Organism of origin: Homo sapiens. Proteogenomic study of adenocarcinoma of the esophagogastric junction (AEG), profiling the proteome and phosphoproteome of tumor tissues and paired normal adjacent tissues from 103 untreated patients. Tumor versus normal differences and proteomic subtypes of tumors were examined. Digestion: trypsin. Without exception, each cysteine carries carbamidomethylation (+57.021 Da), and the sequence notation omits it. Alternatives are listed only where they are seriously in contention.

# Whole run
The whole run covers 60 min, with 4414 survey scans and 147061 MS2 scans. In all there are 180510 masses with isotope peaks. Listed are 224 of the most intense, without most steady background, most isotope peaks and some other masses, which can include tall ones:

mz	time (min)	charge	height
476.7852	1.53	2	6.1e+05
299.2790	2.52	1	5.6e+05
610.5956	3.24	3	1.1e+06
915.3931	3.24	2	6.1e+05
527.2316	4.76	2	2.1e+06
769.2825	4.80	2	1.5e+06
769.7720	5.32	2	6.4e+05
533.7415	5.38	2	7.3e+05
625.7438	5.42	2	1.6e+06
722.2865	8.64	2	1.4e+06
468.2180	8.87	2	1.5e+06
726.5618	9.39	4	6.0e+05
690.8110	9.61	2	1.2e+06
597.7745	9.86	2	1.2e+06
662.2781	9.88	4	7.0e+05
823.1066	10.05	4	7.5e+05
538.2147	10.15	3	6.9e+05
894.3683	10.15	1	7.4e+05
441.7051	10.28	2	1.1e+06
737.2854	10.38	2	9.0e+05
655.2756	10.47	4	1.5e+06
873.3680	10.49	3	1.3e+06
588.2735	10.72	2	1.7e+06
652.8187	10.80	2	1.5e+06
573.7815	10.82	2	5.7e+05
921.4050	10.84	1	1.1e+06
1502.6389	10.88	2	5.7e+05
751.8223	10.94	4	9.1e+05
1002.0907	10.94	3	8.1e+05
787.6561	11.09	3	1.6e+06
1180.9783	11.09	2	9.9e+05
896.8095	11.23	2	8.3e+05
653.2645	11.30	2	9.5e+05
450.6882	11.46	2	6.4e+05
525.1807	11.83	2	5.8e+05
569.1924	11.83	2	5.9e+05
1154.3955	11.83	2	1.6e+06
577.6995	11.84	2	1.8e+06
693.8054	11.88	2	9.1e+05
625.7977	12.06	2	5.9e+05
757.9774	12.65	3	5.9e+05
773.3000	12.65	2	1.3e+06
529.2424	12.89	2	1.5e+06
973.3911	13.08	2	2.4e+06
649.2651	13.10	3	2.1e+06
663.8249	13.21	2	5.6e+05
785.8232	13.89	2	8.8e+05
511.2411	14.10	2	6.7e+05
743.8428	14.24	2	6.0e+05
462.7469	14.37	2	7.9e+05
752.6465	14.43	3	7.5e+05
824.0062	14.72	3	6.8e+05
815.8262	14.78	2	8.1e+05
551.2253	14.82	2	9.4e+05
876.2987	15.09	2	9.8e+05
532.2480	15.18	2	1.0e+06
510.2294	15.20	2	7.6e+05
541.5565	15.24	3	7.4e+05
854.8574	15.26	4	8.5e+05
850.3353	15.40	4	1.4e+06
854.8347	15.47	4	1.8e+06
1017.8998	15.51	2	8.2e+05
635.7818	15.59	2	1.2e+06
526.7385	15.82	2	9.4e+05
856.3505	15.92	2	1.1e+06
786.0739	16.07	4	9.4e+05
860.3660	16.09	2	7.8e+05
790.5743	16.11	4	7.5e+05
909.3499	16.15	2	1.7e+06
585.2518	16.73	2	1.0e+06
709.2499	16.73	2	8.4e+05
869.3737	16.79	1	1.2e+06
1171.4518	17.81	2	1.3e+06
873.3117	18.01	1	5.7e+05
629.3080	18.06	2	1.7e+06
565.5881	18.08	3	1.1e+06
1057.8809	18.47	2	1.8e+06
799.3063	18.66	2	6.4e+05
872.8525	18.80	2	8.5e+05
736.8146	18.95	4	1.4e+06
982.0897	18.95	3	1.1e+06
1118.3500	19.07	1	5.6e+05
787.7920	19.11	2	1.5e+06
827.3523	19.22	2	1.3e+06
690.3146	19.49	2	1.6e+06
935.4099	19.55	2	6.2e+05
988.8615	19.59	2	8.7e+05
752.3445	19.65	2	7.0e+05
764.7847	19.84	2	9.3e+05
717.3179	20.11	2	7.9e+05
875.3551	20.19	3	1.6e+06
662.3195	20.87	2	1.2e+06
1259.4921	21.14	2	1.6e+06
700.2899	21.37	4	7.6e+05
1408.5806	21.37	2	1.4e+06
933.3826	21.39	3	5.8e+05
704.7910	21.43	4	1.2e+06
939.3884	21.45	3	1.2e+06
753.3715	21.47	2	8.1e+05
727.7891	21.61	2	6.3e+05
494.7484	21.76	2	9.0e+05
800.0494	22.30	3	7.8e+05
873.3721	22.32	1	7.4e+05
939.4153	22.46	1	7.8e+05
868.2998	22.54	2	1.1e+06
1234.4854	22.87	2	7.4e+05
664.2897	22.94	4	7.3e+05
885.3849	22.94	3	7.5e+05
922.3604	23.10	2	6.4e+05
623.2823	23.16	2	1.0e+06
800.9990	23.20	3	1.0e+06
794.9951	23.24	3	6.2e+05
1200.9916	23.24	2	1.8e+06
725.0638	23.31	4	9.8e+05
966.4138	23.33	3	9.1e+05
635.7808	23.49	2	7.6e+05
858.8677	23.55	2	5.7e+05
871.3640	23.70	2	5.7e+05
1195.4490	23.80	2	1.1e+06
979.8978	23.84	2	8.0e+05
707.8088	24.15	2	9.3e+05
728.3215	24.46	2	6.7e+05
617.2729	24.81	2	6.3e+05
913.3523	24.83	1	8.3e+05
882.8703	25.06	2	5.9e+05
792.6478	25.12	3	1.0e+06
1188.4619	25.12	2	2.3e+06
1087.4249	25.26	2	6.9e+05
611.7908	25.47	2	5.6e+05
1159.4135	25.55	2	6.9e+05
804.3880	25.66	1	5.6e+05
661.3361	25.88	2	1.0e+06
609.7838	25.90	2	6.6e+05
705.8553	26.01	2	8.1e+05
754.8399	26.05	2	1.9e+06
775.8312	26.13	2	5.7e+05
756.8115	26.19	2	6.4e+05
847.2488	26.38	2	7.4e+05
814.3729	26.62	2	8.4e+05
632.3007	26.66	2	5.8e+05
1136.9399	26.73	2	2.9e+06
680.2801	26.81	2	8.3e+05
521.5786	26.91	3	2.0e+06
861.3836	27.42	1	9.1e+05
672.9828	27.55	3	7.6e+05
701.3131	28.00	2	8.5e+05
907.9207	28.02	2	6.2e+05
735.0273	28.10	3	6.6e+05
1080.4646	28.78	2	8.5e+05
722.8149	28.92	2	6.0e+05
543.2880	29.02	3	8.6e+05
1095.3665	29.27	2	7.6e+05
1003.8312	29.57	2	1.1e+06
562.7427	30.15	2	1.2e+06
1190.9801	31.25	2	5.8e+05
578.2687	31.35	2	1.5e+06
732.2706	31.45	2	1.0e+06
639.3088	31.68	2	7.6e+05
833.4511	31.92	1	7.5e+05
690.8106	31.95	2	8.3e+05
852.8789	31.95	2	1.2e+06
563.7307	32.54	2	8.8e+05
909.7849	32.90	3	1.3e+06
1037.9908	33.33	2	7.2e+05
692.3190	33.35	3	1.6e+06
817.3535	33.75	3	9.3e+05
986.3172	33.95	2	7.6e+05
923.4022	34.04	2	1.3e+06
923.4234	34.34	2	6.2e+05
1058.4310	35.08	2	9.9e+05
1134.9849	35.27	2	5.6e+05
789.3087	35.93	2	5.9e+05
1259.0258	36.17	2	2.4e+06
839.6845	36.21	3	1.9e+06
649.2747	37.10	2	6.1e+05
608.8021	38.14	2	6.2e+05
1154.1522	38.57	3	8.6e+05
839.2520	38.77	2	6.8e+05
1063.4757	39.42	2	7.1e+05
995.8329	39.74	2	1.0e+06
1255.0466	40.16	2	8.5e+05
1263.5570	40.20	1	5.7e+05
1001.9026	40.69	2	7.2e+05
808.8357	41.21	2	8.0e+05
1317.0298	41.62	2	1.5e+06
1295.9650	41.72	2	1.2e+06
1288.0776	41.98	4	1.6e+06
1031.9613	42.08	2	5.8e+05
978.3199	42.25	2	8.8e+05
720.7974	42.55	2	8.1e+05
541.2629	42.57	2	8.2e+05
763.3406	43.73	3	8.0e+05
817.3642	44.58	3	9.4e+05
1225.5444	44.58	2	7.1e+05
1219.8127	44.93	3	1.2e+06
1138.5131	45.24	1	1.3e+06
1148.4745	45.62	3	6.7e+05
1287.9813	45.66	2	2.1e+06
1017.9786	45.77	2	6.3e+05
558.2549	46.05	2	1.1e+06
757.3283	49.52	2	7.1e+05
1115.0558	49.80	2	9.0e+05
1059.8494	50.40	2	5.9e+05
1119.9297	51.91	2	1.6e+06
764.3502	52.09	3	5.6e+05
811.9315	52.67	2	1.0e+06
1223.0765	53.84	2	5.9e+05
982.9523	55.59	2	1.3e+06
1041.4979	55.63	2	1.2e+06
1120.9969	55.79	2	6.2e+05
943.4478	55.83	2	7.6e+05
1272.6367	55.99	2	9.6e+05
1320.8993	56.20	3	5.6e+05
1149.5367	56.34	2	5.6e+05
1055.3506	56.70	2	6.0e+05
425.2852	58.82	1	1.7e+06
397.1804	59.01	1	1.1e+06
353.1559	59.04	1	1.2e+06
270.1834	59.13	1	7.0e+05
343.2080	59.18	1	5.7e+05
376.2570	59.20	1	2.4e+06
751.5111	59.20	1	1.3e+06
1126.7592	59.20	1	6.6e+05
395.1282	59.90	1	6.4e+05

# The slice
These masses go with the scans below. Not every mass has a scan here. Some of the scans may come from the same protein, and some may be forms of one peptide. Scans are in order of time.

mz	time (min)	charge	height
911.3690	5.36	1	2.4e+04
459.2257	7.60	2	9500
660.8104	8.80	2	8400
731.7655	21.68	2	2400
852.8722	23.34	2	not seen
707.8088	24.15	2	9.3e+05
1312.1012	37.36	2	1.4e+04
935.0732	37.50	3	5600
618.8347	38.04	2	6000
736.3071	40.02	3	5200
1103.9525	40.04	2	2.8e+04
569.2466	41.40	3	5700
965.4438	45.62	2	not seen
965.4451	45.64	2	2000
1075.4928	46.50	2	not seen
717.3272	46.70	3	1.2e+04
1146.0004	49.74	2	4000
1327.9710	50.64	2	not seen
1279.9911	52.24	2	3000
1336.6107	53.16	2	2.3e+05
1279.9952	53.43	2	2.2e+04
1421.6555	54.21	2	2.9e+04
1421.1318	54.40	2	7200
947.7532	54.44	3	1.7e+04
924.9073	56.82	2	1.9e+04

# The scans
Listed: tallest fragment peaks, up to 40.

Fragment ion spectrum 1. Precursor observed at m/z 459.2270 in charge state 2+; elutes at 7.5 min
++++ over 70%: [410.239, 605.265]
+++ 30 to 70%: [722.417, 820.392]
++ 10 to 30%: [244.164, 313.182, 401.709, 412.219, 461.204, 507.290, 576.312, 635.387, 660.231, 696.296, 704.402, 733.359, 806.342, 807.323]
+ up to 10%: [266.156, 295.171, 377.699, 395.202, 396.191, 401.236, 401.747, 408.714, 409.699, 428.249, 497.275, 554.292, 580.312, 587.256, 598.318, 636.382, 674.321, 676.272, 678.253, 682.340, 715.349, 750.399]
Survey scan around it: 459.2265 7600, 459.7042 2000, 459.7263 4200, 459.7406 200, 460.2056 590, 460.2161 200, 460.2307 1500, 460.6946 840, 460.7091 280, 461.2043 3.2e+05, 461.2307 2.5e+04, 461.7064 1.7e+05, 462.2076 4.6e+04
Ranked matches:
1. PSKPPS(ph)PK (prob. 90%)
Interpreted peaks:
mz,ion
410.239,b4
605.265,y5
722.417,y7-H3PO4
820.392,y7
733.359,y6
313.182,b3
507.290,b5
576.312,b6-H3PO4
635.387,y6-H3PO4
244.164,y2
295.171,b3-H2O
715.349,y6-H2O
587.256,y5-H2O

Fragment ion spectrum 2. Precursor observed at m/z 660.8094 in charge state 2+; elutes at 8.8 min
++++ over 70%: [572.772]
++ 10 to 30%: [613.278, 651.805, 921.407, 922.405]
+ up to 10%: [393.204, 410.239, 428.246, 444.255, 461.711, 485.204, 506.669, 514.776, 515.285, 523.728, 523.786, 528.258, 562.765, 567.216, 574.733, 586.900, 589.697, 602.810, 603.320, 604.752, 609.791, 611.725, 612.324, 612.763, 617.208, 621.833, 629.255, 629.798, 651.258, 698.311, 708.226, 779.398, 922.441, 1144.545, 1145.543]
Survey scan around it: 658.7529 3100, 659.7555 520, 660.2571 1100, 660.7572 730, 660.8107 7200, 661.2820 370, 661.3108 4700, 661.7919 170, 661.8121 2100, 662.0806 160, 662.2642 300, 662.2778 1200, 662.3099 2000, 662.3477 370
Ranked matches:
1. VLGEELDGCNSK (prob. 45%)
Interpreted peaks:
mz,ion
651.805,prec-H2O^2
922.405,y8
528.258,b5

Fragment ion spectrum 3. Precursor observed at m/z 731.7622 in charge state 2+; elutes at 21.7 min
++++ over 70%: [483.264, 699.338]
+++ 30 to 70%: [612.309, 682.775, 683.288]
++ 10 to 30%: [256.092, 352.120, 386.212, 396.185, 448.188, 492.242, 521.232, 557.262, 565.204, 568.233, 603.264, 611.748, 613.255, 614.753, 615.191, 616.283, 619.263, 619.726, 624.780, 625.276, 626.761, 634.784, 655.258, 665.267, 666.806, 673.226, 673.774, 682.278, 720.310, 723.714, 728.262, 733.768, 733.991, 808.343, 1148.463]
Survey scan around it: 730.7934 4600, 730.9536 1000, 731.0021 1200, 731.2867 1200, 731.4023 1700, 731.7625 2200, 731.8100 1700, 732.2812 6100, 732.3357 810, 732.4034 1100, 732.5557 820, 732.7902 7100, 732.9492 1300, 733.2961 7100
Ranked matches:
1. GGSDS(ph)S(ph)LSEPGPGR (prob. 40%)
2. GGS(ph)DSS(ph)LSEPGPGR (prob. 25%)
3. GGS(ph)DS(ph)SLSEPGPGR (prob. 20%)
Interpreted peaks for the leading candidate:
mz,ion
483.264,y5
699.338,y7
682.775,prec-H3PO4^2
612.309,y6
386.212,y4
565.204,y10-NH3^2

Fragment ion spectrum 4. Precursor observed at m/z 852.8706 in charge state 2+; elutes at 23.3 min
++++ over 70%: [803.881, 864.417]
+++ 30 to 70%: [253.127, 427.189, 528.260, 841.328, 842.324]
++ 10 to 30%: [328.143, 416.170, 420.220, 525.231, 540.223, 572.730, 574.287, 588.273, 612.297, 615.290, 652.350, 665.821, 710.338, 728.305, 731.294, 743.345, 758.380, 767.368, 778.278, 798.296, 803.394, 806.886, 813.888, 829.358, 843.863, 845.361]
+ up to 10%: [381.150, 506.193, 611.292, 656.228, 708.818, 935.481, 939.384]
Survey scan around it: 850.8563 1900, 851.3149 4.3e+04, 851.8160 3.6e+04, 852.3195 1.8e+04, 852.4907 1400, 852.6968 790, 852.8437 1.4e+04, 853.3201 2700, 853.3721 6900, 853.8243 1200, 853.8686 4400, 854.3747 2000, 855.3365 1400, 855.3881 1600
Ranked matches:
1. GKCSLS(ph)QPGPSVSSPH (prob. 65%)
2. GKCS(ph)LSQPGPSVSSPH (prob. 25%)
Interpreted peaks for the leading candidate:
mz,ion
864.417,y9
803.881,prec-H3PO4^2
253.127,y2
528.260,b5-H2O
427.189,y4
841.328,b7
743.345,b7-H3PO4
843.863,prec-H2O^2
615.290,b6-H3PO4
710.338,y7
328.143,b3-H2O
767.368,y8

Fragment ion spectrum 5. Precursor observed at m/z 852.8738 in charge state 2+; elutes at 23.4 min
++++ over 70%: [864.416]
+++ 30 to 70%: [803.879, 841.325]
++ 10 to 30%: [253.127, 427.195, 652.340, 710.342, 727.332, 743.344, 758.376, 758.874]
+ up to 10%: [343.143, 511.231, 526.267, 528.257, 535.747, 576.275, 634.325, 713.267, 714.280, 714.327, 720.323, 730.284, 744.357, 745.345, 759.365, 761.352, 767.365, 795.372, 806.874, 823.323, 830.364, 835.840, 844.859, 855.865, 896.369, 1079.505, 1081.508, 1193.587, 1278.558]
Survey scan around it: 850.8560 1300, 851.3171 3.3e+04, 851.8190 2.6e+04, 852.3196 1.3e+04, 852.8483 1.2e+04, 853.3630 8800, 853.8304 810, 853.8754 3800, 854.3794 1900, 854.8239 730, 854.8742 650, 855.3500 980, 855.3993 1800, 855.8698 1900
Ranked matches:
1. GKCS(ph)LSQPGPSVSSPH (prob. 95%)
Interpreted peaks:
mz,ion
864.416,y9
803.879,prec-H3PO4^2
841.325,b7
427.195,y4
710.342,y7
743.344,b7-H3PO4
253.127,y2
1079.505,y11
823.323,b7-H2O
767.365,y8
1081.508,b11-H3PO4
528.257,b5-H3PO4
713.267,b6
526.267,y5
1278.558,b12

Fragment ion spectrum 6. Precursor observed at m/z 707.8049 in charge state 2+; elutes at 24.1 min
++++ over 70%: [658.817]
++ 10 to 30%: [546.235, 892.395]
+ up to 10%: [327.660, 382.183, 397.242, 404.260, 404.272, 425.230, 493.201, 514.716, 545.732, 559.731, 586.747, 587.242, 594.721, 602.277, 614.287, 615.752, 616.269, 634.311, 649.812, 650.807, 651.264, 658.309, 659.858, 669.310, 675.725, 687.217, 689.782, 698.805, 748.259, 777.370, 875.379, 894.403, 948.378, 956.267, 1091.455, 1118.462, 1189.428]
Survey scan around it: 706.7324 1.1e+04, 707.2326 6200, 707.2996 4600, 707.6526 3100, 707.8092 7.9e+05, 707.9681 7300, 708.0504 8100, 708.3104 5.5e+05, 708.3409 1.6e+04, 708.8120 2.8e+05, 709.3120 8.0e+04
Ranked matches:
1. S(ph)IEDIEERTDK (prob. 55%)
Interpreted peaks:
mz,ion
658.817,prec-H3PO4^2
777.370,y6
698.805,prec-H2O^2
669.310,b6-H3PO4

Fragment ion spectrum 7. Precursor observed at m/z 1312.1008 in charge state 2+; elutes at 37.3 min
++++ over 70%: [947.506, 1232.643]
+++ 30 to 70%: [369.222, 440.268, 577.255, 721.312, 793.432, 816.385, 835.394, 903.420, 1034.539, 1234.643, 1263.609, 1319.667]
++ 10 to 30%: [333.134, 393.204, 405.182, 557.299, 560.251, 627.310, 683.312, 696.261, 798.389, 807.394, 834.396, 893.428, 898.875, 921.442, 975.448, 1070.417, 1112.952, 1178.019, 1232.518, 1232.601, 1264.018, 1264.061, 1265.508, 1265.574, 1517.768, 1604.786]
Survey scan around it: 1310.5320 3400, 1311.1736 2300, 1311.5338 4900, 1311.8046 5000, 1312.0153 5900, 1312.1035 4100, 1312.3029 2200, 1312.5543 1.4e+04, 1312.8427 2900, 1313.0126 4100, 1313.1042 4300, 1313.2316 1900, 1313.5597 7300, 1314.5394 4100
Ranked matches:
1. LSGSSYGS(ph)ISSPTSPTSPGPQQAPPR (prob. 25%)
2. LSGSS(ph)YGSISSPTSPTSPGPQQAPPR (prob. 20%)
3. LSGSSYGSIS(ph)SPTSPTSPGPQQAPPR (prob. 15%)
4. LSGSSYGSISS(ph)PTSPTSPGPQQAPPR (prob. 10%)
Interpreted peaks for the leading candidate:
mz,ion
1232.643,y12
947.506,y9
369.222,y3
1034.539,y10
577.255,b6-H2O
1319.667,y13
440.268,y4
793.432,y7
721.312,b8-H3PO4
834.396,b9-H3PO4
921.442,b10-H3PO4
1604.786,y16
1517.768,y15

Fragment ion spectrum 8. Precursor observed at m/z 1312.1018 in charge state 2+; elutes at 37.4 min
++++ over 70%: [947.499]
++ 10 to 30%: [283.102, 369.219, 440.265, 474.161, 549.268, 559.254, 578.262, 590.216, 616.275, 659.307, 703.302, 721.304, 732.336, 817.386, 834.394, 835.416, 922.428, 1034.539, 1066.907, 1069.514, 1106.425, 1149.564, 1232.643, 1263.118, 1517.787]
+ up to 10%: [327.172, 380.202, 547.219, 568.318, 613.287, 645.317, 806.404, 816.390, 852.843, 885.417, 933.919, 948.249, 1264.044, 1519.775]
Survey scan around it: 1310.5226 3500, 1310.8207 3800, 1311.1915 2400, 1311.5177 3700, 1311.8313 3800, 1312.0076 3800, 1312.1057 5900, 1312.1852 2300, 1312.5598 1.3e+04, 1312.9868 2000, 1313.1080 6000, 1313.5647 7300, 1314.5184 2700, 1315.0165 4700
Ranked matches:
1. LSGSSYGSISS(ph)PTSPTSPGPQQAPPR (prob. 40%)
2. LSGSSYGS(ph)ISSPTSPTSPGPQQAPPR (prob. 20%)
3. LSGS(ph)SYGSISSPTSPTSPGPQQAPPR (prob. 5%)
4. LSGSSYGSIS(ph)SPTSPTSPGPQQAPPR (prob. 5%)
Interpreted peaks for the leading candidate:
mz,ion
947.499,y9
1232.643,y12
721.304,b8-H2O
1034.539,y10
834.394,b9-H2O
1517.787,y15
1106.425,b11
369.219,y3
440.265,y4
1263.118,prec-H3PO4^2
327.172,b4-H2O
568.318,y5

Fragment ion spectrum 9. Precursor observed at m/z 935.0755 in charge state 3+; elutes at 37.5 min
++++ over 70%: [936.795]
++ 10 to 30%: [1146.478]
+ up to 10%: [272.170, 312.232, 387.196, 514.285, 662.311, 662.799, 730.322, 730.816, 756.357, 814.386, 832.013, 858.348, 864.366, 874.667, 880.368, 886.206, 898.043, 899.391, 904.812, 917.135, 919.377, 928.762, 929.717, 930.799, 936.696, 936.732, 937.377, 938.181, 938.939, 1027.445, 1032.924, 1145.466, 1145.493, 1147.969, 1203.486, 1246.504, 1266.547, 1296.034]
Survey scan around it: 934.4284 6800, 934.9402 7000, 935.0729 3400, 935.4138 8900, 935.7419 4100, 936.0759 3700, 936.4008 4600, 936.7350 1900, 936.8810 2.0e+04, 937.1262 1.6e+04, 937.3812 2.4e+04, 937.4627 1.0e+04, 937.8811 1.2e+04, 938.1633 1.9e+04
Ranked matches:
1. IVVSDPEDITDCPRTPDT(ph)PNNDPR (prob. 50%)
2. IVVSDPEDITDCPRT(ph)PDTPNNDPR (prob. 25%)
Interpreted peaks for the leading candidate:
mz,ion
1145.466,y19^2
1246.504,y21^2
514.285,b5
1296.034,y22^2
272.170,y2
312.232,b3
1266.547,b22^2
730.322,y12^2
387.196,y3

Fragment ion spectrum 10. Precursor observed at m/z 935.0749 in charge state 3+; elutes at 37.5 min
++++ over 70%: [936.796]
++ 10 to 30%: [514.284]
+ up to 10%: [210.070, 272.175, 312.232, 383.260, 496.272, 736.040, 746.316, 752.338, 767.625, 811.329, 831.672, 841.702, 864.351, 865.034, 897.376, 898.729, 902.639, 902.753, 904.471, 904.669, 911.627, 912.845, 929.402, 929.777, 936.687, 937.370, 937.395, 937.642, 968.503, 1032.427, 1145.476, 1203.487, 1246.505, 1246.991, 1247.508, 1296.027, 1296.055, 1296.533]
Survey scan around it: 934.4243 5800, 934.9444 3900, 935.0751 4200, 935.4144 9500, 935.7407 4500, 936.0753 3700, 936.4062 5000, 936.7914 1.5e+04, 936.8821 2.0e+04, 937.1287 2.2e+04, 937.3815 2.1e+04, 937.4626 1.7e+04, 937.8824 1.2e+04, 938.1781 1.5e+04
Ranked matches:
1. IVVSDPEDITDCPRTPDT(ph)PNNDPR (prob. 40%)
2. IVVSDPEDITDCPRT(ph)PDTPNNDPR (prob. 30%)
3. IVVSDPEDIT(ph)DCPRTPDTPNNDPR (prob. 5%)
Interpreted peaks for the leading candidate:
mz,ion
514.284,b5
1296.533,y22^2 isotope
1145.476,y19^2
1246.505,y21^2
929.402,prec-NH3^3
1296.027,y22^2
1032.427,y17^2
968.503,b9
496.272,b5-H2O
272.175,y2
312.232,b3

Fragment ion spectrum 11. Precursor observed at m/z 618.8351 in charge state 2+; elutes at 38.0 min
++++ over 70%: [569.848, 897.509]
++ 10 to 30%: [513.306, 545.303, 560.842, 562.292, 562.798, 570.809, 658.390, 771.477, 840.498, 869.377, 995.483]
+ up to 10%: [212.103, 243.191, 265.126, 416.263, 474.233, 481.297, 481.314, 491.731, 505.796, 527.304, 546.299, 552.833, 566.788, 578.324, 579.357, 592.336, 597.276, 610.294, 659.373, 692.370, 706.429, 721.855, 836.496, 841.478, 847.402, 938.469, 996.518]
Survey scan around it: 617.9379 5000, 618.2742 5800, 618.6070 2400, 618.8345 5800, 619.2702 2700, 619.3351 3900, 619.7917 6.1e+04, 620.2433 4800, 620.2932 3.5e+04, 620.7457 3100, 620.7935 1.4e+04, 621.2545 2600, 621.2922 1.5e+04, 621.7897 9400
Ranked matches:
1. LKGS(ph)LLELQR (prob. 99%)
Interpreted peaks:
mz,ion
897.509,y8-H3PO4
569.848,prec-H3PO4^2
513.306,y9-H3PO4^2
562.798,y9^2 isotope
545.303,y4
562.292,y9^2
995.483,y8
771.477,y6
658.390,y5
840.498,y7-H3PO4
481.314,b5-H3PO4
527.304,y4-H2O
938.469,y7
416.263,y3
692.370,b6

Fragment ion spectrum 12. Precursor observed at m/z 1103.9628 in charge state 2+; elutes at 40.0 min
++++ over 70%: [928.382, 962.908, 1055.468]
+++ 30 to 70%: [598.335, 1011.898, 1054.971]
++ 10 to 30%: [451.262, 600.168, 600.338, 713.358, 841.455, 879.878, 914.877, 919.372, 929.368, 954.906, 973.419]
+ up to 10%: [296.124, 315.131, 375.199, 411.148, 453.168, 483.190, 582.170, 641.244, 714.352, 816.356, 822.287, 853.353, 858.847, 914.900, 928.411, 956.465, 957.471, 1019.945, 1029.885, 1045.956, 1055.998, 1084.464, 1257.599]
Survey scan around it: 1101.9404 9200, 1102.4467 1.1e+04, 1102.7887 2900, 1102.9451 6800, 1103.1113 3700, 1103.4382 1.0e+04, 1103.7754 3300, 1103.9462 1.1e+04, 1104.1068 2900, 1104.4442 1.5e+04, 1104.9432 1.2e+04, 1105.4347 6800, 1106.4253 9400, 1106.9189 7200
Ranked matches:
1. ALPS(ph)EDEEGQDDKDFYLR (prob. 99%)
Interpreted peaks:
mz,ion
962.908,y16-H3PO4^2
1055.468,prec-H3PO4^2 isotope
1054.971,prec-H3PO4^2
1011.898,y16^2
598.335,y4
841.455,y6
713.358,y5
451.262,y3
879.878,y14^2
853.353,b8-H3PO4
822.287,b7
315.131,int(EGQ)
956.465,y7

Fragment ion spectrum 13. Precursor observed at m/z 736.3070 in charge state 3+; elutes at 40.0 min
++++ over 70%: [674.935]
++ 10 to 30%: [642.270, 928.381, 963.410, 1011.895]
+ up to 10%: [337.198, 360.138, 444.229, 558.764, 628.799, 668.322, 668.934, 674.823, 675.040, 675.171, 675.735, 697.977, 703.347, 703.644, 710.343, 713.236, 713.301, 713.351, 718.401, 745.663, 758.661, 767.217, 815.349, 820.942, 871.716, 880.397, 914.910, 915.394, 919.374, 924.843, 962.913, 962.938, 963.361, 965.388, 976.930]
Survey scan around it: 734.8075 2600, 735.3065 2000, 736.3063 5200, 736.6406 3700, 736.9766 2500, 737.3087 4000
Ranked matches:
1. ALPS(ph)EDEEGQDDKDFYLR (prob. 90%)
Interpreted peaks:
mz,ion
674.935,y16^3
963.410,y16-H3PO4^2 isotope
1011.895,y16^2
962.913,y16-H3PO4^2
703.644,prec-H3PO4^3
815.349,y13^2
628.799,y10^2
963.361,y15^2
713.351,y5

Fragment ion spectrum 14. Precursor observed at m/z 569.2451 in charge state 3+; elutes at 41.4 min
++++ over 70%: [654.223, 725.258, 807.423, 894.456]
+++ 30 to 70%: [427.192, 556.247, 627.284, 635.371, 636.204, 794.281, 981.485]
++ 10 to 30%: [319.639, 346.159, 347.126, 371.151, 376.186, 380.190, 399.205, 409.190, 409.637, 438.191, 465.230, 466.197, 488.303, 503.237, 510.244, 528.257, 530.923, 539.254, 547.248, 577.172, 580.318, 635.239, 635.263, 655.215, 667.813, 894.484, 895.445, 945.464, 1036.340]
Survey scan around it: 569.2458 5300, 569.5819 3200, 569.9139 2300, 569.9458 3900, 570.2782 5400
Ranked matches:
1. RNS(ph)SEASSGDFLDLK (prob. 55%)
2. RNSS(ph)EASSGDFLDLK (prob. 35%)
Interpreted peaks for the leading candidate:
mz,ion
654.223,b5
894.456,y8
725.258,b6
807.423,y7
794.281,b7-H2O
981.485,y9
636.204,b5-H2O
556.247,b5-H3PO4
635.371,y5
627.284,b6-H3PO4
488.303,y4
376.186,int(DFL)

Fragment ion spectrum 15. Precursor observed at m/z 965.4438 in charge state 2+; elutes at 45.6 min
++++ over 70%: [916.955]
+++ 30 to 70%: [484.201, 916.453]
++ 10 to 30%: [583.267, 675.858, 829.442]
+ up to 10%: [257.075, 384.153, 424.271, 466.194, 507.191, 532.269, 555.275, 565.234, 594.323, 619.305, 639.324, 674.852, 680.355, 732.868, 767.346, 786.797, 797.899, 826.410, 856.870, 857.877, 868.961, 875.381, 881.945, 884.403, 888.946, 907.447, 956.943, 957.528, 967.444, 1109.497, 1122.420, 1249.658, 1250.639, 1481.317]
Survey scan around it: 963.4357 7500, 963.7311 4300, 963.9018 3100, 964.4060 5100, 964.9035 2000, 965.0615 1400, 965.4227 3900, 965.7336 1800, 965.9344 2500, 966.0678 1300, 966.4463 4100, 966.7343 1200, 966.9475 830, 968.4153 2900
Ranked matches:
1. S(ph)IGEDVYEKPISELDR (prob. 90%)
Interpreted peaks:
mz,ion
916.955,prec-H3PO4^2 isotope
916.453,prec-H3PO4^2
484.201,b5-H3PO4
829.442,y7
583.267,b6-H3PO4
532.269,y4
957.528,y8
881.945,y15^2
619.305,y5
875.381,b8-H3PO4
674.852,y11^2
956.943,prec-NH3^2
1249.658,y10

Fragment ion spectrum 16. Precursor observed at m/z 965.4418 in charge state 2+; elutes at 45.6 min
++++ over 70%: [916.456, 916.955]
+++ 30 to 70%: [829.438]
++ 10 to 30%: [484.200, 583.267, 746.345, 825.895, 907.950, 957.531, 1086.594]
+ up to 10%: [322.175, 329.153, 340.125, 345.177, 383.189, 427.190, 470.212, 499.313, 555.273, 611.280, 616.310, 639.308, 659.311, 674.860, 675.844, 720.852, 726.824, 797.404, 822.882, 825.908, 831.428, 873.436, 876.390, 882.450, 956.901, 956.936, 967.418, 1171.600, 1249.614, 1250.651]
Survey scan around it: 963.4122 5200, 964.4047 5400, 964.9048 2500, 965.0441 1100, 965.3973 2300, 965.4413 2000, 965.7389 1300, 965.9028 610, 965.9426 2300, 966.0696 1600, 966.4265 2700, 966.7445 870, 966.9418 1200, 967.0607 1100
The same precursor as scan 15 and at about the same time. Recurring here: scan 15's y7, y8 and y11^2.
Ranked matches:
1. S(ph)IGEDVYEKPISELDR (prob. 90%)
Interpreted peaks:
mz,ion
916.955,prec-H3PO4^2 isotope
916.456,prec-H3PO4^2
829.438,y7
583.267,b6-H3PO4
1086.594,y9
484.200,b5-H3PO4
957.531,y8
746.345,b7-H3PO4
616.310,y10-H2O^2
674.860,y11^2
873.436,y15-NH3^2
956.936,prec-NH3^2

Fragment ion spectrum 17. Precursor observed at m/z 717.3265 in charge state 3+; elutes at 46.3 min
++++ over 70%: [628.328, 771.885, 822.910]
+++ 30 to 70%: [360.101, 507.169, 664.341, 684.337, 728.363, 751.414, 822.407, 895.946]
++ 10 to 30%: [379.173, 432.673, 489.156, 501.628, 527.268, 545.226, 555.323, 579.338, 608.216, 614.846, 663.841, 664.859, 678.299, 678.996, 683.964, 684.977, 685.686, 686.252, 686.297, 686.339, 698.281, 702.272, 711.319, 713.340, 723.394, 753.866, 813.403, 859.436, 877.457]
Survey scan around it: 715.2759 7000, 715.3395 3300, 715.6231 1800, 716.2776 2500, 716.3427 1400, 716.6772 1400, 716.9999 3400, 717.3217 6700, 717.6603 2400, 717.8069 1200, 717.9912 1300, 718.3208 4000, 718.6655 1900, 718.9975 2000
Ranked matches:
1. DDEFTSEAPILT(ph)PPREPR (prob. 90%)
Interpreted peaks:
mz,ion
628.328,y10^2
822.910,y14^2 isotope
771.885,y13^2
822.407,y14^2
751.414,y6
728.363,y12^2
895.946,y15^2
360.101,b3
507.169,b4
711.319,prec-H2O^3
663.841,y11^2
608.216,b5
489.156,b4-H2O
579.338,y10-H3PO4^2
813.403,y14-H2O^2

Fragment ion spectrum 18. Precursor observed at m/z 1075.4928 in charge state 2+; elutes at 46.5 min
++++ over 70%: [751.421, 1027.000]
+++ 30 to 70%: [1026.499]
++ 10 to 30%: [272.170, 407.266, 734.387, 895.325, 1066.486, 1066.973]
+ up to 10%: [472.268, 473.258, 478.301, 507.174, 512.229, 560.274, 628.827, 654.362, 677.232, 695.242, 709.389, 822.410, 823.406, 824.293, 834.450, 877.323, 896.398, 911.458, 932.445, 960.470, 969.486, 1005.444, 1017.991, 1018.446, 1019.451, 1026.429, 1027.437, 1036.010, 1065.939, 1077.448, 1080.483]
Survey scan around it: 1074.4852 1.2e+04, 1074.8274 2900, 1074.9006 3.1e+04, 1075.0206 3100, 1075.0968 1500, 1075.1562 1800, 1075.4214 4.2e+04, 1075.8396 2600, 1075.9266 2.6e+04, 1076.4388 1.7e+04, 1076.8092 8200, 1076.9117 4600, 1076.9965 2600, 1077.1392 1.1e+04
The same neutral mass as scan 17, in a different charge state and at about the same time. Recurring here: that scan's b4, y6 and y14^2.
Ranked matches:
1. DDEFTSEAPILT(ph)PPREPR (prob. 99%)
Interpreted peaks:
mz,ion
1027.000,prec-H3PO4^2 isotope
751.421,y6
1026.499,prec-H3PO4^2
1066.973,prec-NH3^2
895.325,b8
1066.486,prec-H2O^2
734.387,y6-NH3
272.170,y2
877.323,b8-H2O
507.174,b4
834.450,y7-H3PO4
677.232,b6-H2O
824.293,b7
695.242,b6
960.470,y16^2
654.362,y5
932.445,y7
822.410,y14^2
1017.991,y17^2

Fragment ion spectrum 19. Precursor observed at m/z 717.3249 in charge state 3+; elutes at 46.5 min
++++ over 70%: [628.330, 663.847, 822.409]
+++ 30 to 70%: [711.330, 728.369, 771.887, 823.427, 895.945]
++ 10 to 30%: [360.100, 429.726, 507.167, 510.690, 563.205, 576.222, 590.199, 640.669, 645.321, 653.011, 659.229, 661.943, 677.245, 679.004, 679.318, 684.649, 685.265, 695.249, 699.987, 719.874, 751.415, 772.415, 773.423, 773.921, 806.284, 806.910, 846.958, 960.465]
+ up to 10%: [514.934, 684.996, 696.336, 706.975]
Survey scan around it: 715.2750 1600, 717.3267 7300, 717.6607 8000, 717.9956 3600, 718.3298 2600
The same precursor as scan 17 and at about the same time. The peaks in common include scan 17's b4, y6, y10^2, y11^2, y12^2, y13^2, y14^2 and y15^2.
Ranked matches:
1. DDEFTSEAPILT(ph)PPREPR (prob. 90%)
Interpreted peaks:
mz,ion
663.847,y11^2
822.409,y14^2
628.330,y10^2
771.887,y13^2
895.945,y15^2
728.369,y12^2
711.330,prec-H2O^3
751.415,y6
806.284,b7-H2O
773.921,y14-H3PO4^2 isotope
960.465,y16^2
360.100,b3
677.245,b6-H2O
507.167,b4
773.423,y14-H3PO4^2
695.249,b6
846.958,y15-H3PO4^2

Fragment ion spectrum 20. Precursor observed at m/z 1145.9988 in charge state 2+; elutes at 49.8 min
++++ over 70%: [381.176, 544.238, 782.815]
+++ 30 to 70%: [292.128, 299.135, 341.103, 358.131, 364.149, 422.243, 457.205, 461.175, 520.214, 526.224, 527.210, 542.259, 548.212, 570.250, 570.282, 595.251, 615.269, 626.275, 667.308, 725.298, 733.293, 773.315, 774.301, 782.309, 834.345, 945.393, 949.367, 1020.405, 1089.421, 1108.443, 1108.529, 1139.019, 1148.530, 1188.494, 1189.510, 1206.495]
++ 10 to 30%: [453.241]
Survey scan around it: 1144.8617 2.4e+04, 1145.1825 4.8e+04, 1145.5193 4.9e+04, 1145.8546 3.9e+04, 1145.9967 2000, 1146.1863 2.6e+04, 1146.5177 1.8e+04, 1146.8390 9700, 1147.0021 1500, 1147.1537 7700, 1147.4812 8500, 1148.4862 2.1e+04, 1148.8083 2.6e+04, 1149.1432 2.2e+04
Ranked matches:
1. S(ph)PSPVANTDASVNQDIAYYQA (prob. 45%)
2. SPS(ph)PVANTDASVNQDIAYYQA (prob. 45%)
Interpreted peaks for the leading candidate:
mz,ion
544.238,y4
381.176,y3
1020.405,b10
520.214,a5
548.212,b5
1089.421,b11-H2O
457.205,int(VNQD)
527.210,y4-NH3
834.345,b8
949.367,b9
733.293,b7
1188.494,b12-H2O
1206.495,b12
1108.529,b12-H3PO4
364.149,y3-NH3

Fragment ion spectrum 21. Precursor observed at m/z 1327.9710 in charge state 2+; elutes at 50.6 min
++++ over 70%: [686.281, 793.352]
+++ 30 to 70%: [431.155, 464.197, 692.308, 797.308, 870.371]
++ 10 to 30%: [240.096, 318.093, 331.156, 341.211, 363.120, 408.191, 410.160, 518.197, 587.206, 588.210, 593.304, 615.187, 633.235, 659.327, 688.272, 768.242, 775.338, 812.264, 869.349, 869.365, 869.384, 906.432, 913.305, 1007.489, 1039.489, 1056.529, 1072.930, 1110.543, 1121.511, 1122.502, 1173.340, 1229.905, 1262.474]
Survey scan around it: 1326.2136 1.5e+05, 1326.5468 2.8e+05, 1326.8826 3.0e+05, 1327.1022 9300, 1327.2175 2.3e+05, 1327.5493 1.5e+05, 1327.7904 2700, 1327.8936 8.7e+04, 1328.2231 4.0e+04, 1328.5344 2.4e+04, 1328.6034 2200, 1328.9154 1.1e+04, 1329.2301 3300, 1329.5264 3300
Ranked matches:
1. VDS(ph)M(ox)SS(ph)VEEDDYDTLTDIDSDK (prob. 35%)
2. VDSM(ox)S(ph)S(ph)VEEDDYDTLTDIDSDK (prob. 25%)
3. VDS(ph)M(ox)S(ph)SVEEDDYDTLTDIDSDK (prob. 15%)
Interpreted peaks for the leading candidate:
mz,ion
793.352,y7
692.308,y6
464.197,y4
431.155,b4-H3PO4
906.432,y8
1007.489,y9
913.305,b8-H3PO4
518.197,b5-H3PO4
1122.502,y10
775.338,y7-H2O
331.156,y3-H2O
318.093,int(DSD)

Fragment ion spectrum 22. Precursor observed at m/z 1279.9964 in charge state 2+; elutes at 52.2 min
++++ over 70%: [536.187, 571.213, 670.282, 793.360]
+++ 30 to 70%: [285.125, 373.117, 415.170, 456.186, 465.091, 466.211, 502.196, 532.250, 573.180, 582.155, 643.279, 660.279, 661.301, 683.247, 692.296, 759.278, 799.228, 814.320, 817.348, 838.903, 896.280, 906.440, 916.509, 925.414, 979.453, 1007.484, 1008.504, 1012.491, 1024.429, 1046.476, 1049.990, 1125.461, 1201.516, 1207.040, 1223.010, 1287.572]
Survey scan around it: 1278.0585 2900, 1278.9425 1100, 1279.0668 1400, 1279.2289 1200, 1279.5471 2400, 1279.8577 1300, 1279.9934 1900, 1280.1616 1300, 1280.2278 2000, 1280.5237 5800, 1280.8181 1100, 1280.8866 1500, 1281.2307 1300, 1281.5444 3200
Ranked matches:
1. VDS(ph)MSSVEEDDYDTLTDIDSDK (prob. 35%)
2. VDSMS(ph)SVEEDDYDTLTDIDSDK (prob. 30%)
3. VDSMSS(ph)VEEDDYDTLTDIDSDK (prob. 15%)
4. VDSMSSVEEDDY(ph)DTLTDIDSDK (prob. 10%)
Interpreted peaks for the leading candidate:
mz,ion
793.360,y7
906.440,y8
692.296,y6
502.196,b5-H3PO4
1007.484,y9
582.155,b5-H2O
415.170,b4-H3PO4
817.348,b8-H3PO4
814.320,y14-NH3^2

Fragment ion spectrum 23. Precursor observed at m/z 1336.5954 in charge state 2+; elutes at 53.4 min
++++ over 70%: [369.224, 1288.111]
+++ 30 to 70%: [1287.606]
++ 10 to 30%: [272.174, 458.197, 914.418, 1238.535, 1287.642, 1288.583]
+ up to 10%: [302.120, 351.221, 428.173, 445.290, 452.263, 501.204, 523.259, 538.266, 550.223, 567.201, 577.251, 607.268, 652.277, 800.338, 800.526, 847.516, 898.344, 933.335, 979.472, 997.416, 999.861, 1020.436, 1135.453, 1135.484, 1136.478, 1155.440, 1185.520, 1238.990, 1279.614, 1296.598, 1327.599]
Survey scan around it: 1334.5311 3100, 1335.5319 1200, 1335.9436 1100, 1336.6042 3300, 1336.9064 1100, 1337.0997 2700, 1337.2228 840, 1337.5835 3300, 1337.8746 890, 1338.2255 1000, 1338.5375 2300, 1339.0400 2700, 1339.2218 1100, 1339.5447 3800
Ranked matches:
1. GREDVSNFDDEFTSEAPILT(ph)PPR (prob. 75%)
2. GREDVSNFDDEFTS(ph)EAPILTPPR (prob. 10%)
Interpreted peaks for the leading candidate:
mz,ion
1288.111,prec-H3PO4^2 isotope
369.224,y3
1287.606,prec-H3PO4^2
272.174,y2
458.197,b4
800.338,b14^2
452.263,y4-H3PO4
1020.436,b9
1135.453,b10
1327.599,prec-H2O^2

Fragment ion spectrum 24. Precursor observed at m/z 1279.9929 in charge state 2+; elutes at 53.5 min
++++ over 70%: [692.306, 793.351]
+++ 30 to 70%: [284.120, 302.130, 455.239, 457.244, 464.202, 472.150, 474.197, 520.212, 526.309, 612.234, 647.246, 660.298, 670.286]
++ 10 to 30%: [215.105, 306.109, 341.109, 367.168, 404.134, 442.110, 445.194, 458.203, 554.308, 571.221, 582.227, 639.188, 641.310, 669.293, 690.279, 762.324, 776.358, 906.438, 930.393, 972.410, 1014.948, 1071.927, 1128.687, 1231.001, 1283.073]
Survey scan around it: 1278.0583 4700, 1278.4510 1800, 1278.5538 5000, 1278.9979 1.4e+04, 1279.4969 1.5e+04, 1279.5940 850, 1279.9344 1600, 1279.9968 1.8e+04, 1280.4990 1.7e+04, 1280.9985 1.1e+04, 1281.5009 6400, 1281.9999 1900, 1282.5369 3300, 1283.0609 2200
Ranked matches:
1. VDSMSSVEEDDYDT(ph)LTDIDSDK (prob. 25%)
2. VDSMSSVEEDDY(ph)DTLTDIDSDK (prob. 25%)
3. VDSMSS(ph)VEEDDYDTLTDIDSDK (prob. 25%)
4. VDSMS(ph)SVEEDDYDTLTDIDSDK (prob. 5%)
Interpreted peaks for the leading candidate:
mz,ion
793.351,y7
692.306,y6
464.202,y4
302.130,b3
520.212,b5
284.120,b3-H2O
306.109,int(SMS)
445.194,int(SVEE)
906.438,y8
1231.001,prec-H3PO4^2
215.105,b2

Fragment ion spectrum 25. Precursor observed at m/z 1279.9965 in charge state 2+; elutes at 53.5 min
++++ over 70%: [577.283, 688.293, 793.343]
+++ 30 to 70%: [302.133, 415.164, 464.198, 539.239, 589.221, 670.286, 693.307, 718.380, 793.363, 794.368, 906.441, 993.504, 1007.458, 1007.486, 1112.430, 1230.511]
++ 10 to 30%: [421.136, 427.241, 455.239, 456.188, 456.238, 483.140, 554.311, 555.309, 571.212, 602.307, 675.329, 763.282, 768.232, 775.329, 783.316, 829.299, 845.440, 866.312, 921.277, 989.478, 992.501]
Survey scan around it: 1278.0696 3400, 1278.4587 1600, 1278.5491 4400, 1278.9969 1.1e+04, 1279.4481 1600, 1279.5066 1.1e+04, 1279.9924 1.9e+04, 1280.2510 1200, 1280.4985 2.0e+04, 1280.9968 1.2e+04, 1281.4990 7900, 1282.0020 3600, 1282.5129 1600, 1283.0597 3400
Ranked matches:
1. VDSMSS(ph)VEEDDYDTLTDIDSDK (prob. 55%)
2. VDSMS(ph)SVEEDDYDTLTDIDSDK (prob. 20%)
3. VDSMSSVEEDDY(ph)DTLTDIDSDK (prob. 5%)
Interpreted peaks for the leading candidate:
mz,ion
577.283,y5
688.293,b7-H3PO4
906.441,y8
415.164,b4-H2O
302.133,b3
589.221,b6-H3PO4
464.198,y4
1007.486,y9
793.363,y7
989.478,y9-H2O
421.136,int(DSMS)

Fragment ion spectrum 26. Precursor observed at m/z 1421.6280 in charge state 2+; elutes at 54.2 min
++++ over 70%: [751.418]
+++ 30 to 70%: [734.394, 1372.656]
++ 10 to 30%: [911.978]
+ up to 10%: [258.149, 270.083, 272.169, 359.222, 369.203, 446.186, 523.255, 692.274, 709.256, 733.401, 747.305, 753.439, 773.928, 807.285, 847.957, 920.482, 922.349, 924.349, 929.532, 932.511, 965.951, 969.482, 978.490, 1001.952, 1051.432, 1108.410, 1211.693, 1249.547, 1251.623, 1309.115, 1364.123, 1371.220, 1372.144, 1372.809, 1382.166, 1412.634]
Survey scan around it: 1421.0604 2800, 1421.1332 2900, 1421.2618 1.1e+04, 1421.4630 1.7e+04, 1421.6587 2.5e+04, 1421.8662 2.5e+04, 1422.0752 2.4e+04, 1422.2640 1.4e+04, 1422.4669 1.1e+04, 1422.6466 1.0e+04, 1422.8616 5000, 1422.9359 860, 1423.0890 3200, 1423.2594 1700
Ranked matches:
1. EDVSNFDDEFTSEAPILT(ph)PPREPR as its M+1 isotope (prob. 30%)
2. EDVS(ph)NFDDEFTSEAPILTPPREPR as its M+1 isotope (prob. 20%)
Interpreted peaks for the leading candidate:
mz,ion
751.418,y6
1372.656,prec-H3PO4^2 isotope
734.394,y6-NH3
1372.144,prec-H3PO4^2
1412.634,prec-NH3^2
922.349,b8
1249.547,y21^2
272.169,y2
733.401,y6-H2O

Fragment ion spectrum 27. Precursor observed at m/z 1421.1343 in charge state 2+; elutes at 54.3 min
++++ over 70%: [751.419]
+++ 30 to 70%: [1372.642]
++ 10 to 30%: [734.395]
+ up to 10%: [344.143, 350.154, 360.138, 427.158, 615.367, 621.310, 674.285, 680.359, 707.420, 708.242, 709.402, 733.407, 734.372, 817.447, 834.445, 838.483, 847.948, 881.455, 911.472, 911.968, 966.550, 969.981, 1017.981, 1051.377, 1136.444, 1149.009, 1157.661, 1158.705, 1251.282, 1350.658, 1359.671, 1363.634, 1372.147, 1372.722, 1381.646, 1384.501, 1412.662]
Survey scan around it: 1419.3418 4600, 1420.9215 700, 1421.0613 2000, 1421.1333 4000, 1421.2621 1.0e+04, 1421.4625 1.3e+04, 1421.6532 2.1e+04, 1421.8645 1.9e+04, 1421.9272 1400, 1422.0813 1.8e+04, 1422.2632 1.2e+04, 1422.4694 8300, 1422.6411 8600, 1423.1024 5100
Ranked matches:
1. EDVSNFDDEFTSEAPILT(ph)PPREPR (prob. 85%)
Interpreted peaks:
mz,ion
751.419,y6
734.395,y6-NH3
1372.147,prec-H3PO4^2
1051.377,b9
911.968,y16-H3PO4^2 isotope
674.285,b6-H2O
1017.981,y17^2
911.472,y16-H3PO4^2
733.407,y6-H2O
1149.009,y19^2
1157.661,y10-H3PO4
344.143,b3
834.445,y7-H3PO4

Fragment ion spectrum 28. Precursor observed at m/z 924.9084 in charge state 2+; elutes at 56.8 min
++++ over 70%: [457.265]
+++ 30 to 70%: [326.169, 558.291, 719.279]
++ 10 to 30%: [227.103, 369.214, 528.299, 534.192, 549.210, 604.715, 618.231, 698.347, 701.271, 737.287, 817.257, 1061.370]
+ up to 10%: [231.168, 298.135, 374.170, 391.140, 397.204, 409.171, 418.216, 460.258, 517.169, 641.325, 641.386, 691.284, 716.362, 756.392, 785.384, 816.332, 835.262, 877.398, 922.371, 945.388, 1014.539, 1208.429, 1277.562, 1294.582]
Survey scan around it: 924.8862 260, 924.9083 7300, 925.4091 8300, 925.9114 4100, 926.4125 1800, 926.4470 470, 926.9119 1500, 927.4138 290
Ranked matches:
1. TS(ph)TFCGTPEFLAPEVL (prob. 45%)
2. TST(ph)FCGTPEFLAPEVL (prob. 20%)
3. T(ph)STFCGTPEFLAPEVL (prob. 20%)
4. TSTFCGT(ph)PEFLAPEVL (prob. 5%)
Interpreted peaks for the leading candidate:
mz,ion
457.265,y4
558.291,int(PEFLA)
326.169,int(PEV)
528.299,y5
1061.370,b9
737.287,b7-H3PO4
817.257,b7-H2O
374.170,int(PEF)
1208.429,b10
835.262,b7
231.168,y2
1014.539,y9
1294.582,b12-H3PO4
517.169,b4
641.386,y6
397.204,int(APEV)

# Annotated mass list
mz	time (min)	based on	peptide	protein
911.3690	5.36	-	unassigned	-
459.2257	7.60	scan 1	PSKPPS(ph)PK	-
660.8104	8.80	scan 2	VLGEELDGCNSK (only a guess)	SYNE1, if the peptide is right
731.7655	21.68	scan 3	GGSDS(ph)S(ph)LSEPGPGR (site uncertain)	SYNE1
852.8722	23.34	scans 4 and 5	GKCS(ph)LSQPGPSVSSPH	SYNE1
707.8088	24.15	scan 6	S(ph)IEDIEERTDK (uncertain)	SYNE1, if the peptide is right
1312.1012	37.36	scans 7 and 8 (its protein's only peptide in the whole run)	LSGSSYGSISS(ph)PTSPTSPGPQQAPPR (only a guess)	SLC11A1, if the peptide is right (rests on one peptide)
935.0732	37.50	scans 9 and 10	IVVSDPEDITDCPRTPDT(ph)PNNDPR (uncertain)	PKN2, if the peptide is right
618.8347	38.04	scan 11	LKGS(ph)LLELQR	SYNE1
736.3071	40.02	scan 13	ALPS(ph)EDEEGQDDKDFYLR	SYNE1
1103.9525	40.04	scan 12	ALPS(ph)EDEEGQDDKDFYLR	SYNE1
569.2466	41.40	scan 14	RNS(ph)SEASSGDFLDLK (site uncertain)	JPT1
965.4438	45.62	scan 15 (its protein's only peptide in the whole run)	S(ph)IGEDVYEKPISELDR	FILIP1 (rests on one peptide)
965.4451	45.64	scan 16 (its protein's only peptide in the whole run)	S(ph)IGEDVYEKPISELDR	FILIP1 (rests on one peptide)
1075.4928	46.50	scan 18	DDEFTSEAPILT(ph)PPREPR	PKN2
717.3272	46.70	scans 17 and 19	DDEFTSEAPILT(ph)PPREPR	PKN2
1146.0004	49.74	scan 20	S(ph)PSPVANTDASVNQDIAYYQA (site uncertain)	SYNE1
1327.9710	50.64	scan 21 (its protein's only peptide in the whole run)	VDS(ph)M(ox)SS(ph)VEEDDYDTLTDIDSDK (only a guess)	SIDT2, if the peptide is right (rests on one peptide)
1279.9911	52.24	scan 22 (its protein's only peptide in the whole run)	VDS(ph)MSSVEEDDYDTLTDIDSDK (site uncertain)	SIDT2 (rests on one peptide)
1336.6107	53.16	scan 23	GREDVSNFDDEFTSEAPILT(ph)PPR (site uncertain)	PKN2
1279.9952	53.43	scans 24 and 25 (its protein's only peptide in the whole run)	VDSMSS(ph)VEEDDYDTLTDIDSDK (site uncertain)	SIDT2 (rests on one peptide)
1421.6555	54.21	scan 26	EDVSNFDDEFTSEAPILT(ph)PPREPR as its M+1 isotope (only a guess)	PKN2, if the peptide is right
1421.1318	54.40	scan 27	EDVSNFDDEFTSEAPILT(ph)PPREPR	PKN2
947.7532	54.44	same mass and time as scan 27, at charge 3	EDVSNFDDEFTSEAPILT(ph)PPREPR	PKN2
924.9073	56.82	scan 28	TS(ph)TFCGTPEFLAPEVL (site uncertain)	PKN2 (or a close relative)

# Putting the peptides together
- Scans 3, 4, 5, 11, 12, 13 and 20: 5 peptides of Nesprin-1 (SYNE1, Q8NF91). These scans cover residues 5881-5901, 6172-6181, 8302-8319, 8701-8716 and 8722-8735 of its 8797 residues. Scans 2 and 6 may belong here too.
- Scans 17, 18, 19, 23, 27 and 28: 4 peptides of Serine/threonine-protein kinase N2 (PKN2, Q16513). These scans cover residues 814-829 and 939-964 of its 984 residues. 1 of the peptides could also come from a close relative. Scans 9, 10 and 26 may belong here too.